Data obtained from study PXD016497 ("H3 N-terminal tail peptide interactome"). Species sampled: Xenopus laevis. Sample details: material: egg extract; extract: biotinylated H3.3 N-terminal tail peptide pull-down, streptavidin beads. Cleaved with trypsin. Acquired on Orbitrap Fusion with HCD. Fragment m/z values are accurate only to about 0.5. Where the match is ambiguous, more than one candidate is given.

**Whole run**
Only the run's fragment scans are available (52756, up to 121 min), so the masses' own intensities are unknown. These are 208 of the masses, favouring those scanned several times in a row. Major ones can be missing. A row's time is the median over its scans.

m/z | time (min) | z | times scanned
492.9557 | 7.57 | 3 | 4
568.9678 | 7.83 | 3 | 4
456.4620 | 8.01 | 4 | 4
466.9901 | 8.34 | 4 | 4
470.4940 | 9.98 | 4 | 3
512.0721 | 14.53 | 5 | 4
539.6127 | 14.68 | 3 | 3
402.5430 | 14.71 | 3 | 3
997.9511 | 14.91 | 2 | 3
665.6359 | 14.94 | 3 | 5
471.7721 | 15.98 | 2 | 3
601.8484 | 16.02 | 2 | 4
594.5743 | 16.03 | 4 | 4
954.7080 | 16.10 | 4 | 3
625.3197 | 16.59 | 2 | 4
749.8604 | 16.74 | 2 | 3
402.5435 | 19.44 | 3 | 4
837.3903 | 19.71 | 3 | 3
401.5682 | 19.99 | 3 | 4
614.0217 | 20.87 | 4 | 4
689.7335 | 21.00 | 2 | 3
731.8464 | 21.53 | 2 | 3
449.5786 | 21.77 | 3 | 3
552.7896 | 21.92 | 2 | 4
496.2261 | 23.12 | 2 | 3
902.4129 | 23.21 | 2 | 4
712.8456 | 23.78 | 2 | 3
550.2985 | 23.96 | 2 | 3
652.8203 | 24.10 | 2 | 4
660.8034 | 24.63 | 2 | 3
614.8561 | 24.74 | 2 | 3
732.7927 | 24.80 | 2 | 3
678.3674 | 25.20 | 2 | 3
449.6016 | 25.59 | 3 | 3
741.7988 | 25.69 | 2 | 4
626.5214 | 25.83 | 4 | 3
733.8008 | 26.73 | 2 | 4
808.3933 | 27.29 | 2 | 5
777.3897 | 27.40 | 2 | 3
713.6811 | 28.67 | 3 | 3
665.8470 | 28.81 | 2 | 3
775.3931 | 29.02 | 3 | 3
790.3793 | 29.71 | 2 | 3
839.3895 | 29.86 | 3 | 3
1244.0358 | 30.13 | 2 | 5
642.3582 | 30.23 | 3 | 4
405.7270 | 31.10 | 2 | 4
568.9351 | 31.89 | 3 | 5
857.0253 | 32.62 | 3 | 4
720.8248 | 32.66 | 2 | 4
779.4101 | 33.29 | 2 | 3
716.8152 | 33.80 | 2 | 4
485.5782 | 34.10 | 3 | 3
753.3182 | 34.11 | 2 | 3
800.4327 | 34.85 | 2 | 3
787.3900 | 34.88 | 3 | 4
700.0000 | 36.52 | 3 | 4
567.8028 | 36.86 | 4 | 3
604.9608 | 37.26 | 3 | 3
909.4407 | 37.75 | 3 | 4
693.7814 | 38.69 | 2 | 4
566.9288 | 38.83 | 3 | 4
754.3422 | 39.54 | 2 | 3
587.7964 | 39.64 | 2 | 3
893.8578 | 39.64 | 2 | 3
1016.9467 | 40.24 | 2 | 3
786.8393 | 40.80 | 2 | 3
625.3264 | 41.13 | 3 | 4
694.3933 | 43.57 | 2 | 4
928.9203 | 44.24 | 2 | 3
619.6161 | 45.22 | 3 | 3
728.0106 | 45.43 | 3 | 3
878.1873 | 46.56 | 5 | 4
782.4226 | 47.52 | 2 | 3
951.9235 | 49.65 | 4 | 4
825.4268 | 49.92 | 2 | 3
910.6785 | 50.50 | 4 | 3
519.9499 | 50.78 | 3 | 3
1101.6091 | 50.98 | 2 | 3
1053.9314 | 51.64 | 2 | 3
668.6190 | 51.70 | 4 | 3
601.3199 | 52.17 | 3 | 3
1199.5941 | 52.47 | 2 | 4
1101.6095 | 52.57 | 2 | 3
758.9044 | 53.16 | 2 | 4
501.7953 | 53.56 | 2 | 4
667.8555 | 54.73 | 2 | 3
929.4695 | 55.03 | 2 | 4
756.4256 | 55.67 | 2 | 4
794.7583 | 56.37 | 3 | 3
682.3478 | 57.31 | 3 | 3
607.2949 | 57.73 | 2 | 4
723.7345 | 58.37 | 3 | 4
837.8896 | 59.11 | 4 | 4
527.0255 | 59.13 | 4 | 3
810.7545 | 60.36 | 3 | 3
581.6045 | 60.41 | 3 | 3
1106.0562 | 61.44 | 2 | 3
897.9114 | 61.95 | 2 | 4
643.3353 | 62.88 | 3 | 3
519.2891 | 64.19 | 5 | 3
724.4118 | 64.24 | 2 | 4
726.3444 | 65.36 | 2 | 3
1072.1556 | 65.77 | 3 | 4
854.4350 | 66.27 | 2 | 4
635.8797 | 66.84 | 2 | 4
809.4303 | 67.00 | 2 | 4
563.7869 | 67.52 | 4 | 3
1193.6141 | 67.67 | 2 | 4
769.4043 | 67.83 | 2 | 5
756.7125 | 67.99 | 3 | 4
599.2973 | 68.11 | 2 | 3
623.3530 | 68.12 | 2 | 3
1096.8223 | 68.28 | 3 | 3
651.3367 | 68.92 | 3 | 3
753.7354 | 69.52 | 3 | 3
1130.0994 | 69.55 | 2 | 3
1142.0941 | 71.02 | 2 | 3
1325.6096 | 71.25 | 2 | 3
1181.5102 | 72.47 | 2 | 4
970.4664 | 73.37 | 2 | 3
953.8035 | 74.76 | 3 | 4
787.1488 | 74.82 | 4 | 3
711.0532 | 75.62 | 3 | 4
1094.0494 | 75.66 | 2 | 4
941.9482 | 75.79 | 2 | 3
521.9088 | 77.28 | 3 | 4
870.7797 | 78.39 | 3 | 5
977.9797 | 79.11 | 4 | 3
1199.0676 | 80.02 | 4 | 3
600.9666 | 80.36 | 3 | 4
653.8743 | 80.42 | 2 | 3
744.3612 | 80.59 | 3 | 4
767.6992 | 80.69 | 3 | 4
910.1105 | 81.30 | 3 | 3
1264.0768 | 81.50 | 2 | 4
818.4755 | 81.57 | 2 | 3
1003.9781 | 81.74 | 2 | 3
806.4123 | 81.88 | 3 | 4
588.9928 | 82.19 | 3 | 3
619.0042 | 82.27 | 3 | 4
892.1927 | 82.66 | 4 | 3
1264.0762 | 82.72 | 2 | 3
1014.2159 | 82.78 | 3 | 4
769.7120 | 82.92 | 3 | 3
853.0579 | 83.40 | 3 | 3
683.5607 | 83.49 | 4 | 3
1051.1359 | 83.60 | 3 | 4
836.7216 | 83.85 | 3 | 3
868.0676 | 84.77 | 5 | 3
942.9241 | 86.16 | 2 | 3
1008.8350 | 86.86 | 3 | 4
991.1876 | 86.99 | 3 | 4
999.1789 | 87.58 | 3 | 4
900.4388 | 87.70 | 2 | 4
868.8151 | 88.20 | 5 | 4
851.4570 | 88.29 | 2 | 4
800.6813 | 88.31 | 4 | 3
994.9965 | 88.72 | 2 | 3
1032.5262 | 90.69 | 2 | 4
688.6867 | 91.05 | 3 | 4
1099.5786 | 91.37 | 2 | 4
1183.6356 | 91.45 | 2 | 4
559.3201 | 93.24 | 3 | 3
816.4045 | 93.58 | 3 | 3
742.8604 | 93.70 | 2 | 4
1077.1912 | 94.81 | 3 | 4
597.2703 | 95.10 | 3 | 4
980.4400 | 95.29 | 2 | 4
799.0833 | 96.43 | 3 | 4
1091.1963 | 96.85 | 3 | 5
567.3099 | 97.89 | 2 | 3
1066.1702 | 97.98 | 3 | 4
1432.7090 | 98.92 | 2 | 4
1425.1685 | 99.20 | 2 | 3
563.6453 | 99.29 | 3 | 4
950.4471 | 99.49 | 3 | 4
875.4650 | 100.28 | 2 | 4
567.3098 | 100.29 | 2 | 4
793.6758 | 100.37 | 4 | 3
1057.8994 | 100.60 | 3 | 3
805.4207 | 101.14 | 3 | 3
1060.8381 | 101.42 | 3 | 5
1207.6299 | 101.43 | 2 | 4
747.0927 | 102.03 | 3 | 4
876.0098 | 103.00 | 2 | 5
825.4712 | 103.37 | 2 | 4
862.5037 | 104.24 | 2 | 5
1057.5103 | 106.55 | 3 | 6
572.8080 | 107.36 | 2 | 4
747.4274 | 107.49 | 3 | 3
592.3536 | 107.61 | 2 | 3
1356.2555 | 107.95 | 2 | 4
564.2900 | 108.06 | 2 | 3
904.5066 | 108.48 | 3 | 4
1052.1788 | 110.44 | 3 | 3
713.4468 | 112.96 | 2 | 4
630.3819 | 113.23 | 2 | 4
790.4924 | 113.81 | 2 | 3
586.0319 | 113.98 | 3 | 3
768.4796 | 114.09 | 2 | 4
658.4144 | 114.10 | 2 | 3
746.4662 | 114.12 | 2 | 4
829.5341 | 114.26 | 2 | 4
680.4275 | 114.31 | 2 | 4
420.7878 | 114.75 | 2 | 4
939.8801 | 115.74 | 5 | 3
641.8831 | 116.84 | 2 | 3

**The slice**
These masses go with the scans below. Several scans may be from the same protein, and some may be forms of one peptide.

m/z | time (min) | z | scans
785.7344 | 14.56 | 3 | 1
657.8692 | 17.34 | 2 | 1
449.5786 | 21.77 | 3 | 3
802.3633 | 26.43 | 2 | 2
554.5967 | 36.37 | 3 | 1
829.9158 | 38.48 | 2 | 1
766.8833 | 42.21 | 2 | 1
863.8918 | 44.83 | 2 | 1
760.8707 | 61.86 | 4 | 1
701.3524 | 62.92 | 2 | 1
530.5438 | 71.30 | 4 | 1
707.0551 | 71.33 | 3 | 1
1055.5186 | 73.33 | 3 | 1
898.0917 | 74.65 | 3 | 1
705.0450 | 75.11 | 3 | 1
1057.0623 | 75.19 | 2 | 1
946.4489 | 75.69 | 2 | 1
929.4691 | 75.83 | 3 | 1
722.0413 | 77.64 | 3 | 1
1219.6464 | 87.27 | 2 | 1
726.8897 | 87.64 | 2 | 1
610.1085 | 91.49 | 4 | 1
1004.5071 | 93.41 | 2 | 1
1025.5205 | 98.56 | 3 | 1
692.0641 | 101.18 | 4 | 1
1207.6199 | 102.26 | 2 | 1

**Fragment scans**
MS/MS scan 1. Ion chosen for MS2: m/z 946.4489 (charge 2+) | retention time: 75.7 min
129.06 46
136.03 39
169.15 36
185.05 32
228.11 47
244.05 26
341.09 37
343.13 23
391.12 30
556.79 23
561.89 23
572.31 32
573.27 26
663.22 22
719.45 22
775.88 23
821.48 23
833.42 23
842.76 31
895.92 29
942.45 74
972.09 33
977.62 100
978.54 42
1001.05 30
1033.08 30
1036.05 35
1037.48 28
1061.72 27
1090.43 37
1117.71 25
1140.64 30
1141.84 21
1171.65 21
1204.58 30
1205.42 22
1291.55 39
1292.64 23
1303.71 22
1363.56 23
Likeliest peptide: SPAGDTASNLGSAVDELMR selected as M+1, probability 0.90
Source protein: E3 ubiquitin-protein ligase HUWE1 (LOC108704466, A0A8J1LIZ5)
Peak identities: 663.22 [y5], 833.42 [y7], 977.62 [y9], 1090.43 [y10], 1204.58 [y11], 1291.55 [y12], 185.05 [b2], 228.11 [a3], 978.54 [y9 isotope], 1205.42 [y11 isotope], 1292.64 [y12 isotope]

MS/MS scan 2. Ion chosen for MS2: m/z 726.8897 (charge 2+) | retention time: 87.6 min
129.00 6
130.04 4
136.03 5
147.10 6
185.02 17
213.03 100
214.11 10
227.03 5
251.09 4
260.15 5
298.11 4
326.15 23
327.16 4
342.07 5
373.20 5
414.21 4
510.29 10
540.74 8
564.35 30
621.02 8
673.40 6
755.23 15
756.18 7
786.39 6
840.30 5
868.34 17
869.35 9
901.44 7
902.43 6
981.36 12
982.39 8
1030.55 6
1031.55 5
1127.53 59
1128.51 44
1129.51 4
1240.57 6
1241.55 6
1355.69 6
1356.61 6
Likeliest peptide: LVIPSRDPSDEPK, probability 0.99
Source protein: Tensin isoform X1 (tns1.L, A0A8J1LVK7)
Peak identities: 147.10 [y1], 373.20 [y3], 1030.55 [y9], 1127.53 [y10], 564.35 [y10 2+], 1240.57 [y11], 621.02 [y11 2+], 213.03 [b2], 326.15 [b3], 510.29 [b5], 540.74 [b10 2+], 129.00 [y1-H2O], 227.03 [y2-NH3], 185.02 [a2], 298.11 [a3], 1031.55 [y9 isotope], 1128.51 [y10 isotope]

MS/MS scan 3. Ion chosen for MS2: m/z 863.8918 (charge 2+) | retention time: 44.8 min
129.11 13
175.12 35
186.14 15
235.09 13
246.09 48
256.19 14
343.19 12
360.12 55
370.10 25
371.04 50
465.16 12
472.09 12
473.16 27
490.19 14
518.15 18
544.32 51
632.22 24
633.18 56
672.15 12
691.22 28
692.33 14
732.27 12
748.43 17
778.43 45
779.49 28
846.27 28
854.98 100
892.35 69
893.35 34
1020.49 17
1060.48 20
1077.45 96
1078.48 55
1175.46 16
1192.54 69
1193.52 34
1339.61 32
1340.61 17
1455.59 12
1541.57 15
Likeliest peptide: QGSDFDGQNSFAINAR, probability 0.50; or QGSDFDGQNSFALNAR, probability 0.50
Leucine and isoleucine cannot be told apart here.
Source protein: E3 ubiquitin-protein ligase HUWE1 (LOC108704466, A0A8J1LIZ5)
Peak identities (first sequence): 175.12 [y1], 246.09 [y2], 360.12 [y3], 473.16 [y4], 544.32 [y5], 691.22 [y6], 778.43 [y7], 892.35 [y8], 1020.49 [y9], 1077.45 [y10], 1192.54 [y11], 1339.61 [y12], 1541.57 [y14], 186.14 [b2], 343.19 [y3-NH3], 1060.48 [y10-NH3], 1175.46 [y11-NH3], 256.19 [b3-NH3], 370.10 [b4-H2O], 371.04 [b4-NH3], 518.15 [b5-NH3], 632.22 [b6-H2O], 633.18 [b6-NH3], 854.98 [prec-H2O 2+], 692.33 [y6 isotope], 779.49 [y7 isotope], 893.35 [y8 isotope], 1078.48 [y10 isotope], 1193.52 [y11 isotope], 1340.61 [y12 isotope]

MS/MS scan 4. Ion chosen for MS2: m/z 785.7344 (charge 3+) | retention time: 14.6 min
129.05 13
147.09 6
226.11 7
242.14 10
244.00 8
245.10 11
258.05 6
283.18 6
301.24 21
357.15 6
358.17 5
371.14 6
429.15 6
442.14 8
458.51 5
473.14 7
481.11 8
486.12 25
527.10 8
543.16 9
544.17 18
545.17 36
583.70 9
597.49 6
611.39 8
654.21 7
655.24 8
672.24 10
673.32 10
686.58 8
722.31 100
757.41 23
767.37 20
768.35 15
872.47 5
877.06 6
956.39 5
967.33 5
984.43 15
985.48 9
Likeliest peptide: AGMLAEIWVDAVADRCALPPEK, probability 0.90
Source protein: aldehyde oxidase 2 isoform X1 (LOC108701448, A0A8J1LTT2)
Peak identities: 147.09 [y1], 583.70 [y5], 757.41 [y7], 129.05 [b2], 686.58 [b7], 872.47 [b8], 722.31 [b14 2+], 242.14 [b3-H2O]

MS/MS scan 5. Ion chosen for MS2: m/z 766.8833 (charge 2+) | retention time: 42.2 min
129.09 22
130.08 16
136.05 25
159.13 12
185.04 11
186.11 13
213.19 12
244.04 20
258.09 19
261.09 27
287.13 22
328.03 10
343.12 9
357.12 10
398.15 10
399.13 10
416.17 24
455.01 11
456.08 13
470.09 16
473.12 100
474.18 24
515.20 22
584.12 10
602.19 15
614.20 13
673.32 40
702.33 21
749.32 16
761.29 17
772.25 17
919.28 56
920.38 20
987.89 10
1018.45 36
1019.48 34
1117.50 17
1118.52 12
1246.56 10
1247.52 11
Likeliest peptide: TGQEVVFVAEPDNK, probability 0.99
Source protein: Dolichyl-diphosphooligosaccharide--protein glycosyltransferase subunit 2 (rpn2.S, A0A8J0TXB6)
Peak identities: 261.09 [y2], 473.12 [y4], 602.19 [y5], 673.32 [y6], 772.25 [y7], 919.28 [y8], 1018.45 [y9], 1117.50 [y10], 1246.56 [y11], 159.13 [b2], 287.13 [b3], 416.17 [b4], 515.20 [b5], 614.20 [b6], 761.29 [b7], 129.09 [y1-H2O], 244.04 [y2-NH3], 456.08 [y4-NH3], 584.12 [y5-H2O], 398.15 [b4-H2O], 474.18 [y4 isotope], 920.38 [y8 isotope], 1118.52 [y10 isotope]

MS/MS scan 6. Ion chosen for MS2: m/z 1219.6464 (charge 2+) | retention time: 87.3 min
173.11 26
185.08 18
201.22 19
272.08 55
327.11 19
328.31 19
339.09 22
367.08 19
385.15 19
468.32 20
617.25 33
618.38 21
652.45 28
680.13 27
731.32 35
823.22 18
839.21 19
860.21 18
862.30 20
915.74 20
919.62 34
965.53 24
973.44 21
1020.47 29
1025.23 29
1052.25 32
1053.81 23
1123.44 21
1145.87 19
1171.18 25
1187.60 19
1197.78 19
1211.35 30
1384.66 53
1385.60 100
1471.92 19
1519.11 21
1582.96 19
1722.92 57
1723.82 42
Likeliest peptide: SLAITTEPQLPNTVIENPEMLK, probability 0.90
Source protein: Protein HIRA (hira, Q8QFR2)
Peak identities: 617.25 [y5], 731.32 [y6], 860.21 [y7], 973.44 [y8], 1384.66 [y12], 1722.92 [y15], 862.30 [y15 2+], 201.22 [b2], 272.08 [b3], 385.15 [b4], 367.08 [b4-H2O], 468.32 [b5-H2O], 173.11 [a2], 1723.82 [y15 isotope]

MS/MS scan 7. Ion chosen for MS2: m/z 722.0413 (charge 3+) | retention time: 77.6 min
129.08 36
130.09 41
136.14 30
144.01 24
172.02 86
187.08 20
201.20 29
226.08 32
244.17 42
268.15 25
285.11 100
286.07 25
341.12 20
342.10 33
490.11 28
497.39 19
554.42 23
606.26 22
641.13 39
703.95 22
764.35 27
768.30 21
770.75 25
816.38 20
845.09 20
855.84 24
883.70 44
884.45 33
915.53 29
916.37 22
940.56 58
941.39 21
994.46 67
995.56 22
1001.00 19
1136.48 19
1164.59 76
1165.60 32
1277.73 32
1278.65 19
Likeliest peptide: NGIIGDMGELGITESFQVKR, probability 0.99
Source protein: a variant or close relative of T-complex protein 1 subunit beta (cct2.S, Q8AVB7)
Peak identities: 764.35 [y6], 994.46 [y8], 554.42 [y9 2+], 1164.59 [y10], 1277.73 [y11], 703.95 [y12 2+], 855.84 [y15 2+], 883.70 [y16 2+], 940.56 [y17 2+], 172.02 [b2], 285.11 [b3], 268.15 [b3-NH3], 144.01 [a2], 1165.60 [y10 isotope], 1278.65 [y11 isotope]

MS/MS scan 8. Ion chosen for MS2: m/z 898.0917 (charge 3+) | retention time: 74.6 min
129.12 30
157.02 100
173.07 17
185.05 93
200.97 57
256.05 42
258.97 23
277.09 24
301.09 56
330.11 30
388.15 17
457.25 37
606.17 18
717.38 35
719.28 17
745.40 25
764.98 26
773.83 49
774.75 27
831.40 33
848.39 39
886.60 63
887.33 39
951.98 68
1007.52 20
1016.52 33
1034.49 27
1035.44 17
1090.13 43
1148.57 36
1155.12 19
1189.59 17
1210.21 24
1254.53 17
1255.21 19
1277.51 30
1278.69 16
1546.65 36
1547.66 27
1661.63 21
Likeliest peptide: ALAEEFEIQDGPDENGEMFLRPGK, probability 0.99
Source protein: Cytochrome c1, heme protein, mitochondrial (cyc1.L, Q7ZX80)
Peak identities: 301.09 [y3], 457.25 [y4], 717.38 [y6], 848.39 [y7], 1034.49 [y9], 1148.57 [y10], 1277.51 [y11], 745.40 [y13 2+], 1546.65 [y14], 773.83 [y14 2+], 1661.63 [y15], 831.40 [y15 2+], 951.98 [y17 2+], 1016.52 [y18 2+], 1090.13 [y19 2+], 1254.53 [y22 2+], 185.05 [b2], 256.05 [b3], 764.98 [y14-H2O 2+], 1007.52 [y18-H2O 2+], 1210.21 [y21-H2O 2+], 157.02 [a2], 1035.44 [y9 isotope], 1278.69 [y11 isotope], 1547.66 [y14 isotope]

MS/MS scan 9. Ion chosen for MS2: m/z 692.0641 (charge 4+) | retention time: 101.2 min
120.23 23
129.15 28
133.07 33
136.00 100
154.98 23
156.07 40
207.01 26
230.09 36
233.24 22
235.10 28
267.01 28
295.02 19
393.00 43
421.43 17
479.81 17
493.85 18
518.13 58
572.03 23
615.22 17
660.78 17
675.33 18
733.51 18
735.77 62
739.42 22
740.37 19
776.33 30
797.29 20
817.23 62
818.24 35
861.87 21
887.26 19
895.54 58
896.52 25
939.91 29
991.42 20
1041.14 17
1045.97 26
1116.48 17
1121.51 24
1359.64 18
Likeliest peptide: unassigned

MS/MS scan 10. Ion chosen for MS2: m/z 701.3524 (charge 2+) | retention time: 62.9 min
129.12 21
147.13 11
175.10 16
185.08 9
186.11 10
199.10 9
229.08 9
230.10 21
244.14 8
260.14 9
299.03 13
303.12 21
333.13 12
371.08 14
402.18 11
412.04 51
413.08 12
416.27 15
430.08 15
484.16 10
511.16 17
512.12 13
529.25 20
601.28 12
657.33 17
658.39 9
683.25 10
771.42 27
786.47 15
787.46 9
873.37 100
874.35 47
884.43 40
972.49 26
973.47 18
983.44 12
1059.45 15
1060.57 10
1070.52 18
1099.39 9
Likeliest peptide: (+42.01)-ADNSVSEQLLQR, probability 0.99
Source protein: Phenylalanine--tRNA ligase alpha subunit A (farsa-a, Q6AZG6)
Peak identities: 175.10 [y1], 303.12 [y2], 416.27 [y3], 657.33 [y5], 786.47 [y6], 873.37 [y7], 972.49 [y8], 1059.45 [y9], 229.08 [b2], 430.08 [b4], 1099.39 [b10], 412.04 [b4-H2O], 511.16 [b5-H2O], 402.18 [a4], 529.25 [y4 or b5], 658.39 [y5 isotope], 787.46 [y6 isotope], 874.35 [y7 isotope], 973.47 [y8 isotope], 1060.57 [y9 isotope]

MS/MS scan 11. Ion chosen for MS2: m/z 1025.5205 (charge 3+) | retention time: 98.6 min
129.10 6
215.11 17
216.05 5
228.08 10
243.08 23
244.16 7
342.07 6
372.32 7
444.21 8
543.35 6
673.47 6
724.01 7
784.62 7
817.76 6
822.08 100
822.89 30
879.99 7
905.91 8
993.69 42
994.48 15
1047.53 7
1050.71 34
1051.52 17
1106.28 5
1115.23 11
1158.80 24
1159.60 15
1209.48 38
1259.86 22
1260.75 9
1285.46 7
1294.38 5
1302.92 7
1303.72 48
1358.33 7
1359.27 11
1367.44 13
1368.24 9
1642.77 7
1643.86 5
Likeliest peptide: ELVQSTTSENPMDPVTFIQTLPSDLRR, probability 0.99
Source protein: E3 ubiquitin-protein ligase HUWE1 (LOC108704466, A0A8J1LIZ5)
Peak identities: 444.21 [y3], 372.32 [y6 2+], 543.35 [y9 2+], 673.47 [y11 2+], 724.01 [y12 2+], 1642.77 [y14], 822.08 [y14 2+], 993.69 [y17 2+], 1050.71 [y18 2+], 1115.23 [y19 2+], 1158.80 [y20 2+], 1209.48 [y21 2+], 1259.86 [y22 2+], 1367.44 [y24 2+], 243.08 [b2], 342.07 [b3], 1106.28 [y19-H2O 2+], 1294.38 [y23-H2O 2+], 1358.33 [y24-H2O 2+], 905.91 [y24-H2O 3+], 215.11 [a2], 1643.86 [y14 isotope]

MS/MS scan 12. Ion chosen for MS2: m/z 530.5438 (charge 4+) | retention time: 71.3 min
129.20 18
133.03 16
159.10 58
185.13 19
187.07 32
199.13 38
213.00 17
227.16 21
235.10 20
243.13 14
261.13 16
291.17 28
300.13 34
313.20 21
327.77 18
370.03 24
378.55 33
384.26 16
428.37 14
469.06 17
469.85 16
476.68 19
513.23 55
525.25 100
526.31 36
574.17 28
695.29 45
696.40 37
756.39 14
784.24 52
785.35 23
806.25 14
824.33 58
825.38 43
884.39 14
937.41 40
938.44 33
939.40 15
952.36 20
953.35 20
Likeliest peptide: NSDRTPLVSVLLEGLPHSGK, probability 0.99
Source protein: Vesicle-fusing ATPase (nsf.L, A0A8J1LQF9)
Peak identities: 291.17 [y3], 525.25 [y5], 695.29 [y7], 824.33 [y8], 937.41 [y9], 159.10 [b3 2+], 574.17 [b5], 784.24 [b7], 187.07 [y2-NH3], 806.25 [y8-H2O], 952.36 [b9-H2O], 953.35 [b9-NH3], 526.31 [y5 isotope], 785.35 [b7 isotope]

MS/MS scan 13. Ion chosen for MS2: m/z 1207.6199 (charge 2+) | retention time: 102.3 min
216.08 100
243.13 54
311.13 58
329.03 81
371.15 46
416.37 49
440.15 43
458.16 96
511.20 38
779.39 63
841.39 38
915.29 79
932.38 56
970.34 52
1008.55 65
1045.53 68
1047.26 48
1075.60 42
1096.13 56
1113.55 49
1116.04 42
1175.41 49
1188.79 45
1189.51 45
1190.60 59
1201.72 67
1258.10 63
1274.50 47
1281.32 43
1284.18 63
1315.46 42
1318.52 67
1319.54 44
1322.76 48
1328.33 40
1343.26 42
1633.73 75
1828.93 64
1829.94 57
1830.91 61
Likeliest peptide: NTLEQPVSNLENAYYYVVGLK, probability 0.90
Source protein: a variant or close relative of Dolichyl-diphosphooligosaccharide--protein glycosyltransferase subunit 2 (rpn2.S, A0A8J0TXB6)
Peak identities: 416.37 [y4], 841.39 [y7], 1075.60 [y9], 1189.51 [y10], 1318.52 [y11], 1828.93 [y16], 915.29 [y16 2+], 216.08 [b2], 329.03 [b3], 458.16 [b4], 311.13 [b3-H2O], 440.15 [b4-H2O], 1319.54 [y11 isotope], 1829.94 [y16 isotope]

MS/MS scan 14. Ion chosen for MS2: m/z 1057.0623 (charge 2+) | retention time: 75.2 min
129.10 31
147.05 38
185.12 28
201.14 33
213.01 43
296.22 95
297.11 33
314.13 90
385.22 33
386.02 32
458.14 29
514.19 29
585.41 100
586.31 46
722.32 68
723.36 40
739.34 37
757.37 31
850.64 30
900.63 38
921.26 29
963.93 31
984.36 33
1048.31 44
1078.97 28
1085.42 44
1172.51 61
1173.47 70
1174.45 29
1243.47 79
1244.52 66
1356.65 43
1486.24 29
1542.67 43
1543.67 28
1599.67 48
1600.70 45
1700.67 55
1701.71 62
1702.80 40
Likeliest peptide: LSLVTGGEIASTFDHPELVK, probability 0.99
Source protein: T-complex protein 1 subunit beta (cct2.S, Q8AVB7)
Peak identities: 147.05 [y1], 585.41 [y5], 722.32 [y6], 984.36 [y8], 1085.42 [y9], 1172.51 [y10], 1243.47 [y11], 1356.65 [y12], 1542.67 [y14], 1599.67 [y15], 1700.67 [y16], 850.64 [y16 2+], 900.63 [y17 2+], 201.14 [b2], 314.13 [b3], 514.19 [b5], 757.37 [b8], 129.10 [y1-H2O], 739.34 [b8-H2O], 385.22 [a4], 1048.31 [prec-H2O 2+], 586.31 [y5 isotope], 723.36 [y6 isotope], 1244.52 [y11 isotope], 1543.67 [y14 isotope], 1600.70 [y15 isotope], 1701.71 [y16 isotope]

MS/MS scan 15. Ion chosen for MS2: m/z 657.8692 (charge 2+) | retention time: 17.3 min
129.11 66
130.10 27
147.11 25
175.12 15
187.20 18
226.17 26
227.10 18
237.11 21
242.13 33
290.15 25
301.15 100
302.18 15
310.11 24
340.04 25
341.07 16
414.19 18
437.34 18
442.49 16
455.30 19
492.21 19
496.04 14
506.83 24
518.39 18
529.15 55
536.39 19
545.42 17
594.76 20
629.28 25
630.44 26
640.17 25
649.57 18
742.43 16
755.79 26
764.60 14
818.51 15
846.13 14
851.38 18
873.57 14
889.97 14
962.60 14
Likeliest peptide: LINTSYLSIYK, probability 0.80
Source protein: Calpain 5 L homeolog (capn5.L, Q7ZWK6), if the peptide is right
Peak identities: 147.11 [y1], 310.11 [y2], 873.57 [y7], 437.34 [y7 2+], 529.15 [b5], 129.11 [y1-H2O], 492.21 [y4-H2O], 414.19 [a4]

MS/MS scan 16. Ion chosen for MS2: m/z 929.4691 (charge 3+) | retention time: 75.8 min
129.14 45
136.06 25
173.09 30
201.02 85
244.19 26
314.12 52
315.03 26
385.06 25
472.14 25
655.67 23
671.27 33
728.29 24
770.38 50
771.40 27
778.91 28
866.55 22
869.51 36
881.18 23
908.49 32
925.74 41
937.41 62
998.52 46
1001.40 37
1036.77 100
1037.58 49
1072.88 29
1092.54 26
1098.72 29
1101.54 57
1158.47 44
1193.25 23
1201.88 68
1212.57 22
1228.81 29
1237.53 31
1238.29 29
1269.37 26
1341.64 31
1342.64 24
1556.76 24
Likeliest peptide: AELASNEAQDCVTIEDVEVVSLRAPK, probability 0.99
Source protein: Kinesin-like protein (XB5953084.L, A0A8J0VK45)
Peak identities: 244.19 [y2], 671.27 [y6], 770.38 [y7], 869.51 [y8], 998.52 [y9], 1212.57 [y11], 1341.64 [y12], 937.41 [y17 2+], 1036.77 [y19 2+], 1101.54 [y20 2+], 1201.88 [y22 2+], 1237.53 [y23 2+], 201.02 [b2], 314.12 [b3], 385.06 [b4], 472.14 [b5], 173.09 [a2], 728.29 [y13 2+ or y20-H2O 3+], 778.91 [y14 2+ or b15-H2O 2+], 1001.40 [y18 2+ or a10], 1092.54 [y20-NH3 2+ or y20-H2O 2+], 1158.47 [b22 2+ or y21 2+], 771.40 [y7 isotope], 1342.64 [y12 isotope]

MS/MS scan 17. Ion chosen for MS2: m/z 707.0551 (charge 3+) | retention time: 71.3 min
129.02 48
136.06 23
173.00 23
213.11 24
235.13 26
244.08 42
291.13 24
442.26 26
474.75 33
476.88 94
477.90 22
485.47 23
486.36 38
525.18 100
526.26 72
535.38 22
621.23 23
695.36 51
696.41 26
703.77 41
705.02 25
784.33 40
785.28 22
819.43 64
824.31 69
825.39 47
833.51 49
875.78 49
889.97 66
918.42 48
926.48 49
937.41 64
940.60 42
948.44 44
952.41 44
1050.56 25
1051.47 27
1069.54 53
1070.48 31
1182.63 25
Same neutral mass as scan 12, in a different charge state and at about the same time. Shared peaks include scan 12's b7, y3, y5, y7, y8 and y9.
Likeliest peptide: NSDRTPLVSVLLEGLPHSGK, probability 0.90
Source protein: Vesicle-fusing ATPase (nsf.L, A0A8J1LQF9)
Peak identities: 291.13 [y3], 525.18 [y5], 695.36 [y7], 824.31 [y8], 937.41 [y9], 1050.56 [y10], 784.33 [b7], 442.26 [b8 2+], 1069.54 [b10], 535.38 [b10 2+], 1182.63 [b11], 129.02 [y1-H2O], 621.23 [y6-NH3], 952.41 [b9-H2O], 1051.47 [b10-H2O], 703.77 [b13-H2O 2+], 696.41 [y7 isotope], 785.28 [b7 isotope], 825.39 [y8 isotope], 1070.48 [b10 isotope]

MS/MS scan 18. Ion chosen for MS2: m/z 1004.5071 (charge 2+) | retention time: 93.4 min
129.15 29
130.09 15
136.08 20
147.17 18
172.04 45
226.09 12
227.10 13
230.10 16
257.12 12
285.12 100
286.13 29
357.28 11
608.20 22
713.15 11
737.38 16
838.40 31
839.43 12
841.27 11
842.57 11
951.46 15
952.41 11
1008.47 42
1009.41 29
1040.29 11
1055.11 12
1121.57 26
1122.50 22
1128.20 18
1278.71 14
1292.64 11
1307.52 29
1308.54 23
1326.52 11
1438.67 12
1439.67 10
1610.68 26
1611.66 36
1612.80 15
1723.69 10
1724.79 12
Relative to scan 7, the neutral mass is about 156.10 Da lighter. The peaks in common include that scan's b2 and b3. Moved by the same mass: that scan's y6 to 608.20 (y5 here), y8 to 838.40 (y7 here), y10 to 1008.47 (y9 here), y11 to 1121.57 (y10 here).
Likeliest peptide: NGIIGDMGELGITESFQVK, probability 0.99
Source protein: a variant or close relative of T-complex protein 1 subunit beta (cct2.S, Q8AVB7)
Peak identities: 147.17 [y1], 608.20 [y5], 737.38 [y6], 838.40 [y7], 951.46 [y8], 1008.47 [y9], 1121.57 [y10], 1307.52 [y12], 1438.67 [y13], 1610.68 [y15], 1723.69 [y16], 172.04 [b2], 285.12 [b3], 129.15 [y1-H2O], 257.12 [a3], 839.43 [y7 isotope], 952.41 [y8 isotope], 1009.41 [y9 isotope], 1122.50 [y10 isotope], 1308.54 [y12 isotope], 1439.67 [y13 isotope], 1724.79 [y16 isotope]

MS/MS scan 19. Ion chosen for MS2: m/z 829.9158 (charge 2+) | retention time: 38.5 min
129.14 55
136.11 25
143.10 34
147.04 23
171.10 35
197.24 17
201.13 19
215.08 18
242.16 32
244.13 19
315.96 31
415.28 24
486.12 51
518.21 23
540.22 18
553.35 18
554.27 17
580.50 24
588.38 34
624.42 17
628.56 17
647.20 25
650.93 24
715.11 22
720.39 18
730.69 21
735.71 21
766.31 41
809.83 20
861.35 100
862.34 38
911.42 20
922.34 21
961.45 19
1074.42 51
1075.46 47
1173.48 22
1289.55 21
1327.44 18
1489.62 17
Likeliest peptide: AVAEDVNVTLEDQQK, probability 0.99
Source protein: Prefoldin subunit 4 (pfdn4.L, A0A8J0TSG1)
Peak identities: 147.04 [y1], 518.21 [y4], 647.20 [y5], 861.35 [y7], 1074.42 [y9], 1173.48 [y10], 171.10 [b2], 242.16 [b3], 486.12 [b5], 143.10 [a2], 129.14 [y1-H2O or y2-H2O 2+], 862.34 [y7 isotope]

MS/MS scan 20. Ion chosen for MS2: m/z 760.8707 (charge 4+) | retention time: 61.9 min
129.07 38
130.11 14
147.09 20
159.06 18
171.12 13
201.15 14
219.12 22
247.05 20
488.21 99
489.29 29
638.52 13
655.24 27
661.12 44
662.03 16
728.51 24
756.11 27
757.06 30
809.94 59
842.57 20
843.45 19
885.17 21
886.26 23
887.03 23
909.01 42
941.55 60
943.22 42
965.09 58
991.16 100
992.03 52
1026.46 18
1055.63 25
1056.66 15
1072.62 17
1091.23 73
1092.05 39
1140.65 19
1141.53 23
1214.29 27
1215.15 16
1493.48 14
Likeliest peptide: TGQEVVFVAEPDNKNTYRFELDPSER, probability 0.90
Source protein: Dolichyl-diphosphooligosaccharide--protein glycosyltransferase subunit 2 (rpn2.S, A0A8J0TXB6)
Peak identities: 488.21 [y4], 885.17 [y14 2+], 991.16 [y16 2+], 661.12 [y16 3+], 1055.63 [y17 2+], 1091.23 [y18 2+], 1214.29 [y20 2+], 809.94 [y20 3+], 159.06 [b2], 842.57 [b8-H2O], 1140.65 [y19 2+ or b11-NH3], 489.29 [y4 isotope]

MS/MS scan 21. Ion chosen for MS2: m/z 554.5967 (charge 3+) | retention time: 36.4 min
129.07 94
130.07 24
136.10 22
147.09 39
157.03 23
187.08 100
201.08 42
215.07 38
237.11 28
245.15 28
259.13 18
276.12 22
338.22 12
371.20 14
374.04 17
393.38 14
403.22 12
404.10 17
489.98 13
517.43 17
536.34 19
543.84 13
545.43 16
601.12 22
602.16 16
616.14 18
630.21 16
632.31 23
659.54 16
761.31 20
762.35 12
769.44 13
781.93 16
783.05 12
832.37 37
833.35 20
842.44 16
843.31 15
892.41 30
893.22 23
Likeliest peptide: VDEEEDIAEDLKEK, probability 0.99
Source protein: Nucleosome assembly protein 1-like 1-B (nap1l1-b, Q7ZY81)
Peak identities: 147.09 [y1], 276.12 [y2], 404.10 [y3], 517.43 [y4], 632.31 [y5], 761.31 [y6], 832.37 [y7], 781.93 [y13 2+], 215.07 [b2], 630.21 [b11 2+], 129.07 [y1-H2O], 187.08 [a2], 259.13 [y2-NH3 or y4 2+], 762.35 [y6 isotope], 833.35 [y7 isotope]

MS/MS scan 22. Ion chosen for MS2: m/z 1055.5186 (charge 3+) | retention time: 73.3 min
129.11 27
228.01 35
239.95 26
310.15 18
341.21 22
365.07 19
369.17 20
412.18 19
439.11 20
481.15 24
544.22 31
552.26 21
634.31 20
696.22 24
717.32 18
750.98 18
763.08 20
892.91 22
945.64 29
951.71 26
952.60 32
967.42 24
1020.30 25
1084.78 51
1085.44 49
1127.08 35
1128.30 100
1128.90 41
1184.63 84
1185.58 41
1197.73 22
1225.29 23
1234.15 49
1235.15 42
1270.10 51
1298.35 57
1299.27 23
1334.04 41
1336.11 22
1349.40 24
Likeliest peptide: GTVQLAGAVISPSDEDSHTFTVNAASGELYK, probability 0.90
Source protein: Oxysterol-binding protein (osbpl11.L, Q2KHS3)
Peak identities: 310.15 [y2], 552.26 [y4], 696.22 [y6], 952.60 [y9], 1084.78 [y20 2+], 1128.30 [y21 2+], 1184.63 [y22 2+], 1234.15 [y23 2+], 1298.35 [y25 2+], 1334.04 [y26 2+], 129.11 [y1-H2O], 239.95 [b3-H2O], 369.17 [b4-NH3], 481.15 [b5-H2O]

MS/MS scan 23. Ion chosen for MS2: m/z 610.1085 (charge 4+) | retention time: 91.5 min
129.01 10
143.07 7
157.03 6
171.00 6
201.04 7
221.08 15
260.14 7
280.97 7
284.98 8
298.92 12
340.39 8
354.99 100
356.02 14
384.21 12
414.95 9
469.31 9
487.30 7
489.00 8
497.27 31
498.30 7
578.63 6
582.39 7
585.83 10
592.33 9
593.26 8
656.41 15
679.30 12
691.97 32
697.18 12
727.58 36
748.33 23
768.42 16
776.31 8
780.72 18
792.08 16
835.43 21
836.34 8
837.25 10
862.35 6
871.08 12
Likeliest peptide: RQVLLSASEAAEVILRVDNIIK, probability 0.99
Source protein: a variant or close relative of T-complex protein 1 subunit beta (cct2.S, Q8AVB7)
Peak identities: 260.14 [y2], 487.30 [y4], 656.41 [y11 2+], 691.97 [y12 2+], 727.58 [y13 2+], 792.08 [y14 2+], 835.43 [y15 2+], 871.08 [y16 2+], 284.98 [b2], 143.07 [b2 2+], 384.21 [b3], 497.27 [b4], 697.18 [b6], 768.42 [b7], 679.30 [b6-H2O], 582.39 [a5], 129.01 [a1 or y1-H2O], 469.31 [y4-H2O or a4], 592.33 [b5-H2O or y10 2+], 498.30 [b4 isotope]

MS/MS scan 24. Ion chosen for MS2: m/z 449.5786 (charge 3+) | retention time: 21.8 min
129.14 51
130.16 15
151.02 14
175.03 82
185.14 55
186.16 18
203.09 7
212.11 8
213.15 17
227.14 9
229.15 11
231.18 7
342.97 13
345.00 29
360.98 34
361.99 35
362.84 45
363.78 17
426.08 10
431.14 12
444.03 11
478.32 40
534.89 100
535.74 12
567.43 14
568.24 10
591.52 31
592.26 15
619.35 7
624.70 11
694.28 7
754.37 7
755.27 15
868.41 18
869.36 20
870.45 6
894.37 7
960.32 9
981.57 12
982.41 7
Likeliest peptide: none found

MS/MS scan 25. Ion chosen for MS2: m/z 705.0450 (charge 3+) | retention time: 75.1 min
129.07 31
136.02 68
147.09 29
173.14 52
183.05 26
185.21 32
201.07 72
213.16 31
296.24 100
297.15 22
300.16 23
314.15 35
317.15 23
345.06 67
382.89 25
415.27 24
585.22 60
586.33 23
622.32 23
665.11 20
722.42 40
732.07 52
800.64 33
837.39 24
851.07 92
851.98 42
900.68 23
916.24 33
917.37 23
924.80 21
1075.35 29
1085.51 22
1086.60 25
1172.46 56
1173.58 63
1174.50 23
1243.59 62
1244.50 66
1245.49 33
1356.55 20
The same neutral mass as scan 14, at another charge and at about the same time. The peaks in common include that scan's y5, y6, y9, y10, y11, y12, y16 2+ and y17 2+.
Likeliest peptide: LSLVTGGEIASTFDHPELVK, probability 0.99
Source protein: T-complex protein 1 subunit beta (cct2.S, Q8AVB7)
Peak identities: 147.09 [y1], 585.22 [y5], 722.42 [y6], 837.39 [y7], 1085.51 [y9], 1172.46 [y10], 1243.59 [y11], 622.32 [y11 2+], 415.27 [y11 3+], 1356.55 [y12], 800.64 [y15 2+], 851.07 [y16 2+], 900.68 [y17 2+], 201.07 [b2], 314.15 [b3], 129.07 [y1-H2O], 183.05 [b2-H2O], 173.14 [a2], 586.33 [y5 isotope]

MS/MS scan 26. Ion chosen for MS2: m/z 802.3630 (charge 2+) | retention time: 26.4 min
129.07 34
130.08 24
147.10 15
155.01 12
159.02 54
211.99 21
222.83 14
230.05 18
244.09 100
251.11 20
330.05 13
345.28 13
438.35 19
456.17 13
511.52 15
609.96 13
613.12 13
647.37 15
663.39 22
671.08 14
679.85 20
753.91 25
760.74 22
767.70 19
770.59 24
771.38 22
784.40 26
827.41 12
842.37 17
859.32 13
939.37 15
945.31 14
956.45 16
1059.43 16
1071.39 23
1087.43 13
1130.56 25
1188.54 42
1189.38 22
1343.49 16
Likeliest peptide: QTWTNNMSNAPDPK, probability 0.99
Source protein: DNA topoisomerase 2 (top2a.L, Q6INT0)
Peak identities: 147.10 [y1], 244.09 [y2], 456.17 [y4], 859.32 [y8], 1087.43 [y10], 1188.54 [y11], 230.05 [b2], 129.07 [y1-H2O], 842.37 [y8-NH3], 956.45 [y9-NH3], 211.99 [b2-H2O], 613.12 [b5-H2O], 945.31 [b8-H2O], 1059.43 [b9-H2O], 1130.56 [b10-H2O], 1343.49 [b12-NH3], 159.02 [W immonium], 1189.38 [y11 isotope]

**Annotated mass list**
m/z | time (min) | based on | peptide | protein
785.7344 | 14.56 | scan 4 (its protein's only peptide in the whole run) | AGMLAEIWVDAVADRCALPPEK | aldehyde oxidase 2 isoform X1 (A0A8J1LTT2) (rests on one peptide)
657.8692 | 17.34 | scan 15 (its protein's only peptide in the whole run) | LINTSYLSIYK (uncertain) | capn5.L, if the peptide is right (rests on one peptide)
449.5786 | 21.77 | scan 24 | unassigned | -
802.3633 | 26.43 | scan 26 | QTWTNNMSNAPDPK | top2a.L
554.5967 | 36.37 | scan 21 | VDEEEDIAEDLKEK | nap1l1-b
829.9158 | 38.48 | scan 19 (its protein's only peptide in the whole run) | AVAEDVNVTLEDQQK | pfdn4.L (rests on one peptide)
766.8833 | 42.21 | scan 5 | TGQEVVFVAEPDNK | rpn2.S
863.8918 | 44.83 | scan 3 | QGSDFDGQNSFAINAR (I or L uncertain) | E3 ubiquitin-protein ligase HUWE1 (A0A8J1LIZ5)
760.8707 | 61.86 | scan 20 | TGQEVVFVAEPDNKNTYRFELDPSER | rpn2.S
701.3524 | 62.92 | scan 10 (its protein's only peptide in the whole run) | (+42.01)-ADNSVSEQLLQR | farsa-a (rests on one peptide)
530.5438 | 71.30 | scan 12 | NSDRTPLVSVLLEGLPHSGK | nsf.L
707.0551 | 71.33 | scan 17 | NSDRTPLVSVLLEGLPHSGK | nsf.L
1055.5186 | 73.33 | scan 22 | GTVQLAGAVISPSDEDSHTFTVNAASGELYK | osbpl11.L
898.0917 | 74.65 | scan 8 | ALAEEFEIQDGPDENGEMFLRPGK | cyc1.L
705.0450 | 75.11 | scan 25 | LSLVTGGEIASTFDHPELVK | cct2.S
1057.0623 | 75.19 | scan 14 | LSLVTGGEIASTFDHPELVK | cct2.S
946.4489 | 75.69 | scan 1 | SPAGDTASNLGSAVDELMR selected as M+1 | E3 ubiquitin-protein ligase HUWE1 (A0A8J1LIZ5)
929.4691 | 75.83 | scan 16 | AELASNEAQDCVTIEDVEVVSLRAPK | Kinesin-like protein (A0A8J0VK45)
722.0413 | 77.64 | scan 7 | NGIIGDMGELGITESFQVKR | a variant or close relative of cct2.S
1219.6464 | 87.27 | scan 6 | SLAITTEPQLPNTVIENPEMLK | hira
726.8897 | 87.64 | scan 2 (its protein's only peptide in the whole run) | LVIPSRDPSDEPK | tns1.L (rests on one peptide)
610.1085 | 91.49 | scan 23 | RQVLLSASEAAEVILRVDNIIK | a variant or close relative of cct2.S
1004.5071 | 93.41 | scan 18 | NGIIGDMGELGITESFQVK | a variant or close relative of cct2.S
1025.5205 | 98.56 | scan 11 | ELVQSTTSENPMDPVTFIQTLPSDLRR | E3 ubiquitin-protein ligase HUWE1 (A0A8J1LIZ5)
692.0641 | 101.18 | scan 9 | unassigned | -
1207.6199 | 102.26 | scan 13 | NTLEQPVSNLENAYYYVVGLK | a variant or close relative of rpn2.S

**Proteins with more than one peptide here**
- Scans 1, 3 and 11: 3 peptides of E3 ubiquitin-protein ligase HUWE1 (LOC108704466, A0A8J1LIZ5). These scans cover residues 695-713, 2043-2058 and 3089-3115 of its 4389 residues.
- Scans 5, 13 and 20: 3 peptides of Dolichyl-diphosphooligosaccharide--protein glycosyltransferase subunit 2 (rpn2.S, A0A8J0TXB6) or of its close relatives.
- Scans 7, 14, 18, 23 and 25: 4 peptides of T-complex protein 1 subunit beta (cct2.S, Q8AVB7) or of its close relatives.